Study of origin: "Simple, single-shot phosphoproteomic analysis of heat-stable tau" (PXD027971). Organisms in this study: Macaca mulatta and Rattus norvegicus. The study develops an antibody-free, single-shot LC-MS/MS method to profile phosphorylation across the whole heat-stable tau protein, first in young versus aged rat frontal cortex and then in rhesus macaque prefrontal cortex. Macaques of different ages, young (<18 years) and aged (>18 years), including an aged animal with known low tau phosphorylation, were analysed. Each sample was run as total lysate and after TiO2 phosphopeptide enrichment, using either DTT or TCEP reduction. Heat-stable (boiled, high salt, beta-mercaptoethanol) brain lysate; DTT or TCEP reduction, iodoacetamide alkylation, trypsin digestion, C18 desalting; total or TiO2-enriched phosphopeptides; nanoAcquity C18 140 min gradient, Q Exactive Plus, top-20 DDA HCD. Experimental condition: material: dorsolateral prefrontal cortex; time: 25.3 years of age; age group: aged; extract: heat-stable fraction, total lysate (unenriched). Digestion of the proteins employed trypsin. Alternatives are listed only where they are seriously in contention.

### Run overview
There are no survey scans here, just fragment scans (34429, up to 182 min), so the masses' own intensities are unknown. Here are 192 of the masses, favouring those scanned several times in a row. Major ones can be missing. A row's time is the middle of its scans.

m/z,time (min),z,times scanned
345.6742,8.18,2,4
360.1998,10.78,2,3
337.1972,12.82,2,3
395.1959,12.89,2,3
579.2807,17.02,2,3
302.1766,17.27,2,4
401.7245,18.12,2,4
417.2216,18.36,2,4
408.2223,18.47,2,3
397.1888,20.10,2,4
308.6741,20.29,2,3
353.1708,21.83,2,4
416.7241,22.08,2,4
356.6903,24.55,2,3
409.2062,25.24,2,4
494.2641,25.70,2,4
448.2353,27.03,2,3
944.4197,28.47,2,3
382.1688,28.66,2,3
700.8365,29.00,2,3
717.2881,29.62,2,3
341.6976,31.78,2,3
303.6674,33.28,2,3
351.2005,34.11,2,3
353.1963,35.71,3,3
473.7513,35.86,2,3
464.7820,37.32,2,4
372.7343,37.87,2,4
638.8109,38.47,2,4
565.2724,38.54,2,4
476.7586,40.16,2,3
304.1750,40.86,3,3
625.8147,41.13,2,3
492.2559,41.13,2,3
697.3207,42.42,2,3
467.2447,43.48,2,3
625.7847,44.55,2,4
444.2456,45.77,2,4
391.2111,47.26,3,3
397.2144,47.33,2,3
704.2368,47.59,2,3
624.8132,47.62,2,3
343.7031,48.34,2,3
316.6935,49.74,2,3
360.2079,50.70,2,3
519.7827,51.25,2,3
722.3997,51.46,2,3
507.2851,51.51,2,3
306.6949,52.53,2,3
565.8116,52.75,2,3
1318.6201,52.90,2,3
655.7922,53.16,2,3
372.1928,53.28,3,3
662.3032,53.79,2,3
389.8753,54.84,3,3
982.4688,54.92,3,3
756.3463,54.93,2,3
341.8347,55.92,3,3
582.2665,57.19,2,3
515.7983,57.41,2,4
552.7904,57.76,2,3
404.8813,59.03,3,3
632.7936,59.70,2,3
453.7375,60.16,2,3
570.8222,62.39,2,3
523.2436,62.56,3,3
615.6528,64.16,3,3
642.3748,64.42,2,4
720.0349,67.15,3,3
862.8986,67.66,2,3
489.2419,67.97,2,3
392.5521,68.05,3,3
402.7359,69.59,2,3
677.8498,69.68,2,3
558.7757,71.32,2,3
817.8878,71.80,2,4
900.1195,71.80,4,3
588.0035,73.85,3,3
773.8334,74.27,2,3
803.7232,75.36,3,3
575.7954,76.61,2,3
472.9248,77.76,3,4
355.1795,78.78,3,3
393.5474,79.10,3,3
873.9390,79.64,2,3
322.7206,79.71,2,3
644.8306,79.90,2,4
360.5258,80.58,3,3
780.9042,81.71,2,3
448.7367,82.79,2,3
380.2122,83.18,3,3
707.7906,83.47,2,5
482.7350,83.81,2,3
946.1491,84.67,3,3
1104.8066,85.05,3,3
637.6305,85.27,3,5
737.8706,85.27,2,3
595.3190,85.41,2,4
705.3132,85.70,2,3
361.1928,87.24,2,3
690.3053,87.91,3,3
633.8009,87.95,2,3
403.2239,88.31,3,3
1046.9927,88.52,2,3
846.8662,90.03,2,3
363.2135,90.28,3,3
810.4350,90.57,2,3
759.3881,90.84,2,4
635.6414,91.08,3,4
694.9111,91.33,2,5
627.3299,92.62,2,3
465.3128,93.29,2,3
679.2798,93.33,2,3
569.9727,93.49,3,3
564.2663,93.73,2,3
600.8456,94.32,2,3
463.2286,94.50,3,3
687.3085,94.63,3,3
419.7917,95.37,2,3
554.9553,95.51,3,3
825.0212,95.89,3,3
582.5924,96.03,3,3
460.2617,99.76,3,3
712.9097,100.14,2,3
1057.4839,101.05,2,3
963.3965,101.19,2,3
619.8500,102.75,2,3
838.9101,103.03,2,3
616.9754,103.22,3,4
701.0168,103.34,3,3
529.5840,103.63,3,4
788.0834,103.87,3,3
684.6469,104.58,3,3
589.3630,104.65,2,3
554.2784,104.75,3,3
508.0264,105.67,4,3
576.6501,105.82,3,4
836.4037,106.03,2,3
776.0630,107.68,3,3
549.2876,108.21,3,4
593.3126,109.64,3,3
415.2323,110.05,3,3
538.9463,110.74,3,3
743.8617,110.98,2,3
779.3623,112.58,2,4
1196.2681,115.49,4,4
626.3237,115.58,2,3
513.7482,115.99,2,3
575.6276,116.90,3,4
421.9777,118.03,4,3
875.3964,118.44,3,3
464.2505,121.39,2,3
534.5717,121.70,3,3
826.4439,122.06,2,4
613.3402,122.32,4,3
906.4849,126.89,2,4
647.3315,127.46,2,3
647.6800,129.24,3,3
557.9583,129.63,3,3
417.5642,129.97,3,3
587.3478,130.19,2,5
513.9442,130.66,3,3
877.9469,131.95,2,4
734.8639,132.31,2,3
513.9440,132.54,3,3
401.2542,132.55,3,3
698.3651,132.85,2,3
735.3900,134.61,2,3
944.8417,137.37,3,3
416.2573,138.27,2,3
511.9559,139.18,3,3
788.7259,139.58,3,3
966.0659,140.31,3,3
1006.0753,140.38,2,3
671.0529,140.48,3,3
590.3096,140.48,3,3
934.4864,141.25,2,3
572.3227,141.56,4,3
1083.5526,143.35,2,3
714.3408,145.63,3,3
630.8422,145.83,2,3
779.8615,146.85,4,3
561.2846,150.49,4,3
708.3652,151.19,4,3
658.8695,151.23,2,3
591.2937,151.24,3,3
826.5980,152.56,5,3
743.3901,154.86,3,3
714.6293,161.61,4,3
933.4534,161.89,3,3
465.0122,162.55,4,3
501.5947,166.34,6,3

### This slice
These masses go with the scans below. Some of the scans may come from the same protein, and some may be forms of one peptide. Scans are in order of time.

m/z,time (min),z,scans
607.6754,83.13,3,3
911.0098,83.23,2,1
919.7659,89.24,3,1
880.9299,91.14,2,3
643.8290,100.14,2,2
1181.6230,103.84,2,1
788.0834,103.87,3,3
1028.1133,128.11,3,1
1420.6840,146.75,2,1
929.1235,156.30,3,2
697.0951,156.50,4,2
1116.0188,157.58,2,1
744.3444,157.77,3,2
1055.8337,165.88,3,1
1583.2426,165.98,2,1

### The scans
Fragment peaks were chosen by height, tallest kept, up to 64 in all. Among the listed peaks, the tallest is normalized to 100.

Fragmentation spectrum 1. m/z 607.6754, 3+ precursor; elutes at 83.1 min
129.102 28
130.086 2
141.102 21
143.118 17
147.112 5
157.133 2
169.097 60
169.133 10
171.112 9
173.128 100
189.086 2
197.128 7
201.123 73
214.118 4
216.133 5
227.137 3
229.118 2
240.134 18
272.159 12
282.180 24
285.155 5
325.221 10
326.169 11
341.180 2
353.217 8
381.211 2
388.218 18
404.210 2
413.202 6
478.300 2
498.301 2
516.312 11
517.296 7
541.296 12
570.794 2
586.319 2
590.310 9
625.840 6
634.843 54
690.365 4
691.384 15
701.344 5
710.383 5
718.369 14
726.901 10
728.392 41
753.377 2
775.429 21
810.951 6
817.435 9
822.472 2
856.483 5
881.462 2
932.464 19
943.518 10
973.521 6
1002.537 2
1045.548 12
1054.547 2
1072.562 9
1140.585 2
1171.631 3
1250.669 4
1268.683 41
Peak assignments: {"y1 +K": 147.11, "y4 +PSG": 388.22, "y5 +K": 516.31, "y7 +PD": 728.39, "y8 +K": 856.48, "y9 +S": 943.52, "y10 +E": 1072.56, "y11 +V": 1171.63, "y11++": 586.32, "y12 +P": 1268.68, "y12++": 634.84, "y13++ +L": 691.38, "y14++ +A": 726.90, "y15++ +P": 775.43, "y16++ +A": 810.95, "b2 +SL": 201.12, "b3 +A": 272.16, "y1-H2O": 129.10, "y1-NH3": 130.09, "y5-H2O": 498.30, "y7-H2O": 710.38, "y10-H2O": 1054.55, "y12-H2O": 1250.67, "y12-H2O++": 625.84, "a2": 173.13, "internal AP-CO": 141.10, "internal AP": 169.10, "internal PV-CO": 169.13, "internal PV": 197.13, "internal SK": 216.13, "internal VE": 229.12, "internal APA": 240.13, "internal LAP": 282.18, "internal PVE": 326.17, "internal KPD": 341.18, "internal LAPA": 353.22, "internal PVES": 413.20, "internal PALPV": 478.30, "internal PVESK": 541.30}
Candidate: SLAPALPVESKPDKPSGK [0.99]
From: Calpastatin (CAST, A0A1D5QBH0)

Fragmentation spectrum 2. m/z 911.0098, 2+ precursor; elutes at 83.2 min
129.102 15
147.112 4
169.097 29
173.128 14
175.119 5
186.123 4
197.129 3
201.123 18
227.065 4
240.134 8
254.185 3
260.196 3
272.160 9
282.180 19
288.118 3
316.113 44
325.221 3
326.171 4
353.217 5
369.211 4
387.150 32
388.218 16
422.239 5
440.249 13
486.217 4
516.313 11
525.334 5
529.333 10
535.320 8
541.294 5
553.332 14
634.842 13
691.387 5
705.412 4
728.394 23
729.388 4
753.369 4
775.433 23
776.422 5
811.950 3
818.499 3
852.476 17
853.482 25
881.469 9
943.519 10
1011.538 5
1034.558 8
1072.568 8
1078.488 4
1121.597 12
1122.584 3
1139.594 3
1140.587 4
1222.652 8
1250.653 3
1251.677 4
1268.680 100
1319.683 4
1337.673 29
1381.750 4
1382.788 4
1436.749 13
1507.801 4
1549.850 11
Same neutral mass as scan 1, at another charge and at about the same time. Shared peaks include scan 1's y5, y7, y9, y10, y12, y12++, y13++ and y15++.
Peak assignments: {"y1 +K": 147.11, "y4 +PSG": 388.22, "y5 +K": 516.31, "y7 +PD": 728.39, "y9 +SK": 943.52, "y10 +E": 1072.57, "y12 +PV": 1268.68, "y12++": 634.84, "y13 +L": 1381.75, "y13++": 691.39, "y15 +PA": 1549.85, "y15++": 775.43, "b2 +SL": 201.12, "b3 +A": 272.16, "b4 +P": 369.21, "b5 +A": 440.25, "b6 +L": 553.33, "y1-H2O": 129.10, "y2-H2O": 186.12, "b5-H2O": 422.24, "b6-H2O": 535.32, "a2": 173.13, "a6": 525.33, "internal AP": 169.10, "internal PV": 197.13, "internal APA": 240.13, "internal LAP": 282.18, "internal PVE": 326.17, "internal LAPA": 353.22, "internal PVESK": 541.29}
Candidate: SLAPALPVESKPDKPSGK [0.99]
From: Calpastatin (CAST, A0A1D5QBH0)

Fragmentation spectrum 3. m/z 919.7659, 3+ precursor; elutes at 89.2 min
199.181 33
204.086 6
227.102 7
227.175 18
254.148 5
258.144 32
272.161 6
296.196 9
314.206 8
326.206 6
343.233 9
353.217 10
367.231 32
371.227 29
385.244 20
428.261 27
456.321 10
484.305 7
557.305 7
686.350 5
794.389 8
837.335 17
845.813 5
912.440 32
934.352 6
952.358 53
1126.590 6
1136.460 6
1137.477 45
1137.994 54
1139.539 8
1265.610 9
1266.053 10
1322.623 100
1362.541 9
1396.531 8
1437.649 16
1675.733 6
Peak assignments: {"y4": 428.26, "y5 +E": 557.31, "y6 +E": 686.35, "y8 +PE": 912.44, "y12": 1322.62, "y13 +D": 1437.65, "y15 +TH": 1675.73, "y21++": 1137.48, "y24++ +SAV": 1266.05, "b2 +LL": 227.18, "b3 +S": 314.21, "b4 +A": 385.24, "b5 +V": 484.31, "b3-H2O": 296.20, "b4-H2O": 367.23, "a2": 199.18, "internal PE": 227.10, "internal PGV": 254.15, "internal SAV": 258.14, "internal LSA": 272.16, "internal LSAV": 371.23}
Candidate: LLSAVPEEGDATHDPSPEPEEEPGVR [0.90]
From: Pleckstrin and Sec7 domain containing 2 (PSD2, A0A5F7Z8H2)

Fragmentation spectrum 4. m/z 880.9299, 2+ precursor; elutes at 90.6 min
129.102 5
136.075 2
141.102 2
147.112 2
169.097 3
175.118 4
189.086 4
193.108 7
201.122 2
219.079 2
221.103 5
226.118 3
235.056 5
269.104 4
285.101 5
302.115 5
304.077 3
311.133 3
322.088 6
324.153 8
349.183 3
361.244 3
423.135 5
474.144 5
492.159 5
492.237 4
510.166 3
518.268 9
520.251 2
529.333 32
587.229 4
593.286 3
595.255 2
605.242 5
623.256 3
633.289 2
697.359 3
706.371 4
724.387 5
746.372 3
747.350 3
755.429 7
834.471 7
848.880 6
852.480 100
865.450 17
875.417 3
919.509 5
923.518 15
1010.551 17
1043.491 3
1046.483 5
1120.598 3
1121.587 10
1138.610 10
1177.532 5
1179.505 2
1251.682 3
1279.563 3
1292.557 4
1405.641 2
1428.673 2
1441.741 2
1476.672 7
Peak assignments: {"y1 +K": 147.11, "y3 +TL": 361.24, "y5 +PA": 529.33, "y7 +PE": 755.43, "y8 +P": 852.48, "y9 +A": 923.52, "y10 +S": 1010.55, "y11 +Q": 1138.61, "y12 +I": 1251.68, "y14 +CS": 1441.74, "b2 +TS": 189.09, "b4 +MC": 423.14, "b5 +S": 510.17, "b6 +I": 623.26, "y1-H2O": 129.10, "y8-H2O": 834.47, "y11-H2O": 1120.60, "y11-NH3": 1121.59, "b3-H2O": 302.12, "b5-H2O": 492.16, "b6-H2O": 605.24, "a6": 595.26, "internal AP-CO": 141.10, "internal AP": 169.10, "internal SI": 201.12, "internal SM": 219.08, "internal MC": 235.06, "internal SMC-H2O": 304.08, "internal SMC": 322.09, "internal PPE": 324.15}
Candidate: TSMCSIQSAPPEPATLK [0.99]
From: Calpastatin (CAST, A0A1D5QBH0)

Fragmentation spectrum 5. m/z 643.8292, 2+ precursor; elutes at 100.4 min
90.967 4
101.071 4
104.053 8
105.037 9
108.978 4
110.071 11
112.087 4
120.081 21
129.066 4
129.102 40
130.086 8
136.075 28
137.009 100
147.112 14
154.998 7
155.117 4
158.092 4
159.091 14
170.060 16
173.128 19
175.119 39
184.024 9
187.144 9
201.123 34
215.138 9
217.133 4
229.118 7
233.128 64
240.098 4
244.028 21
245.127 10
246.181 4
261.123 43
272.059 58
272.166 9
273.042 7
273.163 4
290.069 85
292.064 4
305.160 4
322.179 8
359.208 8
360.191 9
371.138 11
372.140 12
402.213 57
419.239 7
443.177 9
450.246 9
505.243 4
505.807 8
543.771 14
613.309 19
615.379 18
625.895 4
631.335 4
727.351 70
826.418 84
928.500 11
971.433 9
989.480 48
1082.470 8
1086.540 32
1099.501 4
Peak assignments: {"y1 +R": 175.12, "y3 +QF": 450.25, "y4 +Y": 613.31, "y5 +N": 727.35, "y6 +V": 826.42, "y7 +Y": 989.48, "y8 +P": 1086.54, "y8++": 543.77, "b2 +LS": 201.12, "y1-NH3": 158.09, "y2-NH3": 305.16, "a2": 173.13, "internal PYV": 360.19, "internal VNYQ": 505.24, "imm(Q)": 101.07, "imm(R-NH3)": 112.09, "imm(F)": 120.08, "imm(Y)": 136.08}
Candidate: LSPYVNYQFR [0.99]
From: Neurofascin (NFASC, F6V3D0)

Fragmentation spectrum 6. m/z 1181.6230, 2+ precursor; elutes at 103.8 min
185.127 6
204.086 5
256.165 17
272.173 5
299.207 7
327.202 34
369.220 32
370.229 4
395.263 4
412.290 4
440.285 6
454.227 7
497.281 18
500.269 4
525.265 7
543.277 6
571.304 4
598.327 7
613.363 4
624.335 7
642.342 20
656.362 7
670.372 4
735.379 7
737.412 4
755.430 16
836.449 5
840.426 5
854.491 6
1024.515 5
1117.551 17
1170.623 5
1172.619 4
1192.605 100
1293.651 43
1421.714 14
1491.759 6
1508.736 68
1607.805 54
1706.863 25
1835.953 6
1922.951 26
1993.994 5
Peak assignments: {"y2 +PR": 272.17, "y3 +P": 369.22, "y5 +GA": 497.28, "y6 +T": 598.33, "y7 +H": 735.38, "y8 +T": 836.45, "y10 +ST": 1024.52, "y12 +PA": 1192.61, "y13 +T": 1293.65, "y14 +Q": 1421.71, "y15 +S": 1508.74, "y16 +V": 1607.81, "y17 +V": 1706.86, "y18 +E": 1835.95, "b2 +LA": 185.13, "b3 +A": 256.17, "b4 +A": 327.20, "b5 +I": 440.29, "b7 +SE": 656.36, "b8 +V": 755.43, "b9 +V": 854.49, "b12 +SQT": 1170.62, "b20": 1922.95, "b21 +A": 1993.99, "b8-H2O": 737.41, "a4": 299.21, "a5": 412.29, "prec-H2O++": 1172.62}
Candidate: LAAAISEVVSQTPASTTHTGAPPR [0.99]
From: Calpastatin (CAST, A0A1D5QBH0)

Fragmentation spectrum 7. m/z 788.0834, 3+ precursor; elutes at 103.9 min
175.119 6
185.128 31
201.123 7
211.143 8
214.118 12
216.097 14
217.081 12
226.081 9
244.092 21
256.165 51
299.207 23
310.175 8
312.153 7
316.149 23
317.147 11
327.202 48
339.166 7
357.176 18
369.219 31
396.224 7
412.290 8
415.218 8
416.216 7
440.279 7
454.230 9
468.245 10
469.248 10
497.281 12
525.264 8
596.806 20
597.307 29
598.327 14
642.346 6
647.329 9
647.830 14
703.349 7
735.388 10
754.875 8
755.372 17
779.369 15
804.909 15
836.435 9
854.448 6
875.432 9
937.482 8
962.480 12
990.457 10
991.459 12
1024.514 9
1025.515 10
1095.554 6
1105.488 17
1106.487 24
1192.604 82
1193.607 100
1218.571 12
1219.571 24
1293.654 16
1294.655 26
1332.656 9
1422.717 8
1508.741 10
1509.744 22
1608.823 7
The same neutral mass as scan 6, in a different charge state and at about the same time. Recurring here: scan 6's y5, y6, y7, y8, y10, y12, y13 and y15.
Peak assignments: {"y1 +R": 175.12, "y3 +PP": 369.22, "y5 +GA": 497.28, "y6 +T": 598.33, "y7 +H": 735.39, "y8 +T": 836.44, "y9 +T": 937.48, "y9++": 469.25, "y10 +S": 1024.51, "y11 +A": 1095.55, "y12 +P": 1192.60, "y12++": 596.81, "y13 +T": 1293.65, "y13++": 647.33, "y15 +SQ": 1508.74, "y15++": 754.88, "b2 +LA": 185.13, "b3 +A": 256.17, "b4 +A": 327.20, "a4": 299.21, "internal AAA": 214.12, "internal SEV": 316.15, "internal SQT": 317.15, "internal TPAS": 357.18, "internal SEVV": 415.22, "internal VSQT": 416.22, "y10 13C": 1025.52, "y12 13C": 1193.61}
Candidate: LAAAISEVVSQTPASTTHTGAPPR [0.99]
From: Calpastatin (CAST, A0A1D5QBH0)

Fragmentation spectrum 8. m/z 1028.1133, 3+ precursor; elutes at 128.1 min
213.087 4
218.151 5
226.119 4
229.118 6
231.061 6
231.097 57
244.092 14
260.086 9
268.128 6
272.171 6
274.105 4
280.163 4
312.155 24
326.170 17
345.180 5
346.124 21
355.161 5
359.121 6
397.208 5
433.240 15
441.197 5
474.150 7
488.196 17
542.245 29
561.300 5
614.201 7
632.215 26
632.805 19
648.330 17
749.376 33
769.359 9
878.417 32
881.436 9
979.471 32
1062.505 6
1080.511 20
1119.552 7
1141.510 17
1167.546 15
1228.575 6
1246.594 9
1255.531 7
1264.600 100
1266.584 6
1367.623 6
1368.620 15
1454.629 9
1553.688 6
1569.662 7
Peak assignments: {"y2 +AK": 218.15, "y4 +NT": 433.24, "y5 +Q": 561.30, "y6 +S": 648.33, "y7 +T": 749.38, "y8 +E": 878.42, "y9 +T": 979.47, "y10 +T": 1080.51, "y11 +S": 1167.55, "y12 +P": 1264.60, "y12++": 632.81, "y13 +C": 1367.62, "y14 +S": 1454.63, "y15 +D": 1569.66, "b3 +SAD": 274.11, "b6 +DQD": 632.22, "b11": 1141.51, "y10-H2O": 1062.51, "y12-H2O": 1246.59, "b6-H2O": 614.20, "internal DP": 213.09, "internal ID": 229.12, "internal DD": 231.06, "internal TE": 231.10, "internal DQ": 244.09, "internal SGD": 260.09, "internal DPI": 326.17, "internal DDQ": 359.12, "internal PIDA": 397.21, "internal DPID": 441.20, "internal DDQD": 474.15}
Candidate: SADDQDPIDALSGDLDSCPSTTETSQNTAK [0.99]
From: Calpastatin (CAST, A0A1D5QBH0)

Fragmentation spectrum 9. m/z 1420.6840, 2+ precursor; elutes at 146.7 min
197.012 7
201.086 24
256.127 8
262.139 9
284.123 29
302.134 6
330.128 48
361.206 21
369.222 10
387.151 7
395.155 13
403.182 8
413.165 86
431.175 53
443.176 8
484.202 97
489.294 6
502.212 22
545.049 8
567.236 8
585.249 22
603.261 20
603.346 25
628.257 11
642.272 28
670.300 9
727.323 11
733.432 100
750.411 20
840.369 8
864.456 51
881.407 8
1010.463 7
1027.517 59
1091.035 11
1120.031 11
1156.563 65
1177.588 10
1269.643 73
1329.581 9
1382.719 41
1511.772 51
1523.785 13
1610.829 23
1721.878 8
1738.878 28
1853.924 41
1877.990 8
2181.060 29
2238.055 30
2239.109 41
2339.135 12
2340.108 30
Peak assignments: {"y2 +DK": 262.14, "y3 +V": 361.21, "y4 +K": 489.29, "y5 +N": 603.35, "y6 +F": 750.41, "y7 +N": 864.46, "y8 +Y": 1027.52, "y9 +E": 1156.56, "y10 +L": 1269.64, "y11 +I": 1382.72, "y12 +E": 1511.77, "y13 +V": 1610.83, "y14 +Q": 1738.88, "y15 +D": 1853.92, "y18 +PTE": 2181.06, "y18++": 1091.04, "y19 +G": 2238.06, "y20 +T": 2339.14, "b2 +(+42.01)-SA": 201.09, "b3 +E": 330.13, "b4 +T": 431.18, "b5 +A": 502.21, "b6 +T": 603.26, "b13": 1329.58, "y14-NH3": 1721.88, "b4-H2O": 413.17, "b5-H2O": 484.20, "b6-H2O": 585.25, "b7-H2O": 642.27, "b9-H2O": 840.37, "a3": 302.13, "a4": 403.18, "internal TGP": 256.13, "internal PTED": 443.18, "internal PTEDQV": 670.30}
Candidate: (+42.01)-SAETATGPTEDQVEILEYNFNKVDK [0.99]
From: Homeodomain-only protein (HOPX, F7EU22)

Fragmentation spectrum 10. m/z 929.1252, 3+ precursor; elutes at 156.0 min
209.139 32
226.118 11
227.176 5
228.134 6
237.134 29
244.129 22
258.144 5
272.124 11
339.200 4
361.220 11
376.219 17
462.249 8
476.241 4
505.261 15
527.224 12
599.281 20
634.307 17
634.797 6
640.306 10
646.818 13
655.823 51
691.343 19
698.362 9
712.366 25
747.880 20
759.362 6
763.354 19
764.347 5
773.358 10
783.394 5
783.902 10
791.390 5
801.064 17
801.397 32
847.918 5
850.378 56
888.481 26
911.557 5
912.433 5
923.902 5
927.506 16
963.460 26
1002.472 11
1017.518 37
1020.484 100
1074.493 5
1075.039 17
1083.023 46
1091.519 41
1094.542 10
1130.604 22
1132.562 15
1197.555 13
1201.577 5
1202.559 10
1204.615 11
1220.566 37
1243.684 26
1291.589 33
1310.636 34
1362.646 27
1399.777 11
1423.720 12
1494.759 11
Peak assignments: {"y3 +TQK": 376.22, "y4 +E": 505.26, "y5 +E": 634.31, "y6 +E": 763.35, "y7 +S": 850.38, "y8 +L": 963.46, "y9 +G": 1020.48, "y10 +A": 1091.52, "y11 +E": 1220.57, "y12 +A": 1291.59, "y13 +A": 1362.65, "b10": 1094.54, "b11 +C": 1197.56, "b11++": 599.28, "b12 +L": 1310.64, "b12++": 655.82, "b13 +I": 1423.72, "b13++": 712.37, "b14 +A": 1494.76, "b14++": 747.88, "b15++ +A": 783.39, "b16++ +E": 847.92, "y2-NH3": 258.14, "y4-H2O++": 244.13, "y9-H2O": 1002.47, "y10-NH3": 1074.49, "y11-H2O": 1202.56, "b4-H2O": 462.25, "b12-H2O++": 646.82, "internal LI": 227.18, "internal AAE": 272.12}
Candidate: VDKHPDSTTLCLIAAEAGLSEEETQK [0.99]
From: Homeodomain-only protein (HOPX, F7EU22)

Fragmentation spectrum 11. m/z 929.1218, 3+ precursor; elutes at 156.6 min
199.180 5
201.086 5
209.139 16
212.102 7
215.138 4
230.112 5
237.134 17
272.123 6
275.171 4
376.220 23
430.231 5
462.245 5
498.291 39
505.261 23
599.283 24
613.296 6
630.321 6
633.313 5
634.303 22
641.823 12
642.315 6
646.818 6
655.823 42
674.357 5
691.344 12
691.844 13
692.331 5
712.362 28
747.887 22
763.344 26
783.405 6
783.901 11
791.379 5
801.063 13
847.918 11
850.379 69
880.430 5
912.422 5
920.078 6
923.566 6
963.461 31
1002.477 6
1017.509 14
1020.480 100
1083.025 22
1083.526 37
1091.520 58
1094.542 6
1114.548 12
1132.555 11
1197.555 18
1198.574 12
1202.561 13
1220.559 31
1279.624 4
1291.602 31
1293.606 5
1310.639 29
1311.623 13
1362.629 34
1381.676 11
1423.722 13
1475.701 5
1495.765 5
The same precursor as scan 10. The peaks in common include scan 10's y6, y7, y8, y9, y10, y11, y12 and y13.
Peak assignments: {"y2 +QK": 275.17, "y3 +T": 376.22, "y4 +E": 505.26, "y5 +E": 634.30, "y6 +E": 763.34, "y7 +S": 850.38, "y8 +L": 963.46, "y9 +G": 1020.48, "y10 +A": 1091.52, "y11 +E": 1220.56, "y12 +A": 1291.60, "y13 +A": 1362.63, "y14 +I": 1475.70, "b6": 692.33, "b8 +ST": 880.43, "b10 +TL": 1094.54, "b11 +C": 1197.56, "b11++": 599.28, "b12 +L": 1310.64, "b12++": 655.82, "b13 +I": 1423.72, "b13++": 712.36, "b14++ +A": 747.89, "b15++ +A": 783.41, "b16++ +E": 847.92, "y9-H2O": 1002.48, "y11-H2O": 1202.56, "b4-H2O": 462.25, "b12-NH3": 1293.61, "b12-H2O++": 646.82, "b22-NH3++": 1132.56, "b25-NH3++": 1311.62, "internal AE": 201.09, "internal TQ-H2O": 212.10, "internal TL": 215.14, "internal TQ": 230.11, "internal AAE": 272.12, "b15++ 13C": 783.90}
Candidate: VDKHPDSTTLCLIAAEAGLSEEETQK [0.99]
From: Homeodomain-only protein (HOPX, F7EU22)

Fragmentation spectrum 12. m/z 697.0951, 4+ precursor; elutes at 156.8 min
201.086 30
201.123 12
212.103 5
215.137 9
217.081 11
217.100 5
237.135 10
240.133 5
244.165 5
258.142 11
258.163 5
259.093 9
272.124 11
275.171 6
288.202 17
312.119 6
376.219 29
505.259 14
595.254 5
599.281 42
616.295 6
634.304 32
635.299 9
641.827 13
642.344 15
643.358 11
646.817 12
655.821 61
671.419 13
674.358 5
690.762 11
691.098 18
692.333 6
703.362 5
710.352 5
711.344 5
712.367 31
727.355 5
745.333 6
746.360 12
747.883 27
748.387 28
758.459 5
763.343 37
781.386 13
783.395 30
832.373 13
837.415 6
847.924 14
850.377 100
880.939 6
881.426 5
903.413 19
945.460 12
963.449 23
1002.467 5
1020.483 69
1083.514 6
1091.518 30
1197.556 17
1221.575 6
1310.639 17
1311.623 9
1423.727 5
The same neutral mass as scan 10, at another charge. The peaks in common include that scan's b16++, y3, y4, y5, y6, y7, y9 and y10.
Peak assignments: {"y2 +QK": 275.17, "y3 +T": 376.22, "y4 +E": 505.26, "y5 +E": 634.30, "y6 +E": 763.34, "y7 +S": 850.38, "y9 +GL": 1020.48, "y10 +A": 1091.52, "b6": 692.33, "b11": 1197.56, "b11++": 599.28, "b12 +L": 1310.64, "b12++": 655.82, "b13 +I": 1423.73, "b13++": 712.37, "b14++ +A": 747.88, "b15++ +A": 783.40, "b16++ +E": 847.92, "y2-NH3": 258.14, "y5-H2O": 616.30, "y6-H2O": 745.33, "y7-H2O": 832.37, "y8-H2O": 945.46, "y9-H2O": 1002.47, "b12-H2O++": 646.82, "b13-H2O++": 703.36, "b25-NH3++": 1311.62, "internal AE": 201.09, "internal LS": 201.12, "internal TL": 215.14, "internal SE": 217.08, "internal LC": 217.10, "internal EE": 259.09, "internal AAE": 272.12, "b14++ 13C": 748.39}
Candidate: VDKHPDSTTLCLIAAEAGLSEEETQK [0.99]
From: Homeodomain-only protein (HOPX, F7EU22)

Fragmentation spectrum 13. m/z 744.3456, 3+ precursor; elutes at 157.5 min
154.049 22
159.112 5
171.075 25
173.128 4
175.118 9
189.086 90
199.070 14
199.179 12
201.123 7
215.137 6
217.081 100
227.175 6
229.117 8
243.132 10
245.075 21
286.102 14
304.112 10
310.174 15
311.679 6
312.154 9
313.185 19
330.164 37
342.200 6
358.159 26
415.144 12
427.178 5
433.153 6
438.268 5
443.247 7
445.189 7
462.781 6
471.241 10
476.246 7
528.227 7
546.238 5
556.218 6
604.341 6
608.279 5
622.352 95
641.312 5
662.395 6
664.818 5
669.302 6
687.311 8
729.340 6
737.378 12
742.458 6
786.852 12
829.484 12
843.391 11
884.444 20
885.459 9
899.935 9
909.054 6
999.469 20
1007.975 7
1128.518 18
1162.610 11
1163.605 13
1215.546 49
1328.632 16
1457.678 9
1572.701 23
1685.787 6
Peak assignments: {"y2 +YK": 310.17, "y3 +K": 438.27, "y5 +PS": 622.35, "y5++": 311.68, "y6 +D": 737.38, "y7 +F": 884.44, "y8 +D": 999.47, "y9 +E": 1128.52, "y10 +S": 1215.55, "y10++": 608.28, "y11 +L": 1328.63, "y11++": 664.82, "y12 +E": 1457.68, "y12++": 729.34, "y13 +D": 1572.70, "y13++": 786.85, "y14 +I": 1685.79, "y14++": 843.39, "y15++ +L": 899.94, "y17++ +SE": 1007.98, "b2 +SE": 217.08, "b3 +S": 304.11, "b4 +E": 433.15, "b5 +L": 546.24, "y5-H2O": 604.34, "b2-H2O": 199.07, "b3-H2O": 286.10, "b4-H2O": 415.14, "b5-H2O": 528.23, "b6-H2O": 641.31, "a2": 189.09, "internal LS-CO": 173.13, "internal LI-CO": 199.18, "internal LS": 201.12, "internal EL-CO": 215.14, "internal LI": 227.18, "internal ID": 229.12, "internal EL": 243.13, "internal DE": 245.08, "internal SEL-H2O": 312.15, "internal PSK": 313.19, "internal SEL": 330.16, "internal LID": 342.20, "internal IDE": 358.16, "internal SELI": 443.25, "internal DELS": 445.19, "internal ELID": 471.24, "internal PSKY": 476.25}
Candidate: SESELIDELSEDFDPSKYK [0.99]
From: Calpastatin (CAST, A0A1D5QBH0)

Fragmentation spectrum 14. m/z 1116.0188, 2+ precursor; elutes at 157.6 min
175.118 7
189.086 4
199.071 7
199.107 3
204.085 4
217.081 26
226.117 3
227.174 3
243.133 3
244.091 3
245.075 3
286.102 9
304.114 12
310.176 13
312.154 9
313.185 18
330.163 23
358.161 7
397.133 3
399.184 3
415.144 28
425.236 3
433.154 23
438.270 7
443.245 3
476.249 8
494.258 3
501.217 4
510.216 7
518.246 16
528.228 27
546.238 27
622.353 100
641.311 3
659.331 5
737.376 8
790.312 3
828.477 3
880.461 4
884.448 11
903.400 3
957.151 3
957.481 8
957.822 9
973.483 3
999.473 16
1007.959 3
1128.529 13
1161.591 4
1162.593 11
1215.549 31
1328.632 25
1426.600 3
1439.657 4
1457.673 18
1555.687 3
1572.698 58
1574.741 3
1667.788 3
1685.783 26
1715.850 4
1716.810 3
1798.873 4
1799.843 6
Same neutral mass as scan 13, in a different charge state and at about the same time. Recurring here: that scan's y6, y7, y8, y10, y11, y12, y13 and y14.
Peak assignments: {"y2 +YK": 310.18, "y3 +K": 438.27, "y5 +PS": 622.35, "y6 +D": 737.38, "y7 +F": 884.45, "y8 +D": 999.47, "y10 +SE": 1215.55, "y11 +L": 1328.63, "y12 +E": 1457.67, "y13 +D": 1572.70, "y14 +I": 1685.78, "y15 +L": 1798.87, "b2 +SE": 217.08, "b3 +S": 304.11, "b4 +E": 433.15, "b5 +L": 546.24, "y12-H2O": 1439.66, "y13-NH3": 1555.69, "y14-H2O": 1667.79, "b2-H2O": 199.07, "b3-H2O": 286.10, "b4-H2O": 415.14, "b5-H2O": 528.23, "b6-H2O": 641.31, "a2": 189.09, "a5": 518.25, "internal LI": 227.17, "internal EL": 243.13, "internal DE": 245.08, "internal SEL-H2O": 312.15, "internal PSK": 313.19, "internal SEL": 330.16, "internal IDE": 358.16, "internal SELI": 443.25, "internal PSKY": 476.25}
Candidate: SESELIDELSEDFDPSKYK [0.99]
From: Calpastatin (CAST, A0A1D5QBH0)

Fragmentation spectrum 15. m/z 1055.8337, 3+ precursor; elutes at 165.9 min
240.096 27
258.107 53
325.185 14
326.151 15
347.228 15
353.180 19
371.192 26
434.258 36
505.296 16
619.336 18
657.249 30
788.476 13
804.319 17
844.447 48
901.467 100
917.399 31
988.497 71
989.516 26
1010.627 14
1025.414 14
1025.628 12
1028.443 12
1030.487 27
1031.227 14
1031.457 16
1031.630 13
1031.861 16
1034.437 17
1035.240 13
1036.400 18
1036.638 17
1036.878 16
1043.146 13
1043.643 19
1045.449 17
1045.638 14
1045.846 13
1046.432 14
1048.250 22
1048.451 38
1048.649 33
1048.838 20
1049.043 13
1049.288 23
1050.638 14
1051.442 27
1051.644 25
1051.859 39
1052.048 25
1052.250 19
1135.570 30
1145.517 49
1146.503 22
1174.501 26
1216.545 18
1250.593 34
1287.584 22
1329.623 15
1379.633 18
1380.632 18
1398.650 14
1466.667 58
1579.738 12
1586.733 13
Peak assignments: {"y3 +SLK": 347.23, "y4 +S": 434.26, "y5 +A": 505.30, "y6 +N": 619.34, "y8 +PQ": 844.45, "y9 +G": 901.47, "y10 +S": 988.50, "y11 +F": 1135.57, "y12 +D": 1250.59, "y13 +E": 1379.63, "y14 +S": 1466.67, "y15 +L": 1579.74, "b2 +EQ": 258.11, "b3 +L": 371.19, "b10": 1174.50, "b11 +L": 1287.58, "b14 +LDA": 1586.73, "b2-H2O": 240.10, "b3-H2O": 353.18, "a10": 1146.50, "internal PPM": 326.15, "internal PPMSED": 657.25, "y13 13C": 1380.63}
Candidate: EQLPPMSEDFLLDALSEDFSGPQNASSLK [0.99]
From: Calpastatin (CAST, A0A1D5QBH0)

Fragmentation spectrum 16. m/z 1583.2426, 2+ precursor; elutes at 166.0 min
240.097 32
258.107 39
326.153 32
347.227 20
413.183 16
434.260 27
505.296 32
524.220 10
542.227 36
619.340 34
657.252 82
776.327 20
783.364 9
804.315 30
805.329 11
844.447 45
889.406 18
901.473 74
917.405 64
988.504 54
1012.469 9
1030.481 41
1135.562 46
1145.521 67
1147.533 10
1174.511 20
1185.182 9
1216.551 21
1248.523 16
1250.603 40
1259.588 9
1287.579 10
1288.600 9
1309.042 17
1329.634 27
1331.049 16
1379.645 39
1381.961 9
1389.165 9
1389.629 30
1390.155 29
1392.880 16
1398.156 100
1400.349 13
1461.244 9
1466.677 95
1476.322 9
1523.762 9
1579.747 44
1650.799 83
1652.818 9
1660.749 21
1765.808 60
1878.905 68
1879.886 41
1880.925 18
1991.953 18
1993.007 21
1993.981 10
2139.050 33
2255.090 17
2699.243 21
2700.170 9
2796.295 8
The same neutral mass as scan 15, in a different charge state and at about the same time. Recurring here: that scan's y8, y9, y10, y11, y12, y13, y14 and y15.
Peak assignments: {"y3 +SLK": 347.23, "y4 +S": 434.26, "y5 +A": 505.30, "y6 +N": 619.34, "y8 +PQ": 844.45, "y9 +G": 901.47, "y10 +S": 988.50, "y11 +F": 1135.56, "y12 +D": 1250.60, "y13 +E": 1379.65, "y14 +S": 1466.68, "y15 +L": 1579.75, "y16 +A": 1650.80, "y17 +D": 1765.81, "y18 +L": 1878.91, "y19 +L": 1991.95, "y20 +F": 2139.05, "y26++": 1398.16, "b2 +EQ": 258.11, "b7": 783.36, "b10 +EDF": 1174.51, "b11 +L": 1287.58, "y26-H2O++": 1389.17, "y26-NH3++": 1389.63, "b2-H2O": 240.10, "a11": 1259.59, "internal PPM": 326.15, "internal PPMS": 413.18, "internal PPMSE": 542.23, "internal PPMSED": 657.25}
Candidate: EQLPPMSEDFLLDALSEDFSGPQNASSLK [0.99]
From: Calpastatin (CAST, A0A1D5QBH0)

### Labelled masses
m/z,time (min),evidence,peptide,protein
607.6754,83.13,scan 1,SLAPALPVESKPDKPSGK,CAST
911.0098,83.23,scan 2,SLAPALPVESKPDKPSGK,CAST
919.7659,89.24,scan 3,LLSAVPEEGDATHDPSPEPEEEPGVR,PSD2
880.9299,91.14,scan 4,TSMCSIQSAPPEPATLK,CAST
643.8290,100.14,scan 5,LSPYVNYQFR,NFASC
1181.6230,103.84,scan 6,LAAAISEVVSQTPASTTHTGAPPR,CAST
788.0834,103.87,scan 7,LAAAISEVVSQTPASTTHTGAPPR,CAST
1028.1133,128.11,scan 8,SADDQDPIDALSGDLDSCPSTTETSQNTAK,CAST
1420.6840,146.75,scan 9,(+42.01)-SAETATGPTEDQVEILEYNFNKVDK,HOPX
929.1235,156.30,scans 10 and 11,VDKHPDSTTLCLIAAEAGLSEEETQK,HOPX
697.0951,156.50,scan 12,VDKHPDSTTLCLIAAEAGLSEEETQK,HOPX
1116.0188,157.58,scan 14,SESELIDELSEDFDPSKYK,CAST
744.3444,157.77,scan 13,SESELIDELSEDFDPSKYK,CAST
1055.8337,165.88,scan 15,EQLPPMSEDFLLDALSEDFSGPQNASSLK,CAST
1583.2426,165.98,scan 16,EQLPPMSEDFLLDALSEDFSGPQNASSLK,CAST

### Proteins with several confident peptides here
- Scans 1, 2, 4, 6, 7, 8, 13, 14, 15 and 16: 6 peptides of Calpastatin (CAST, A0A1D5QBH0). These scans cover residues 201-218, 432-450, 478-494, 569-597, 603-626 and 712-741 of its 781 residues.
- Scans 9, 10, 11 and 12: 2 peptides of Homeodomain-only protein (HOPX, F7EU22). These scans cover residues 2-49 of its 73 residues.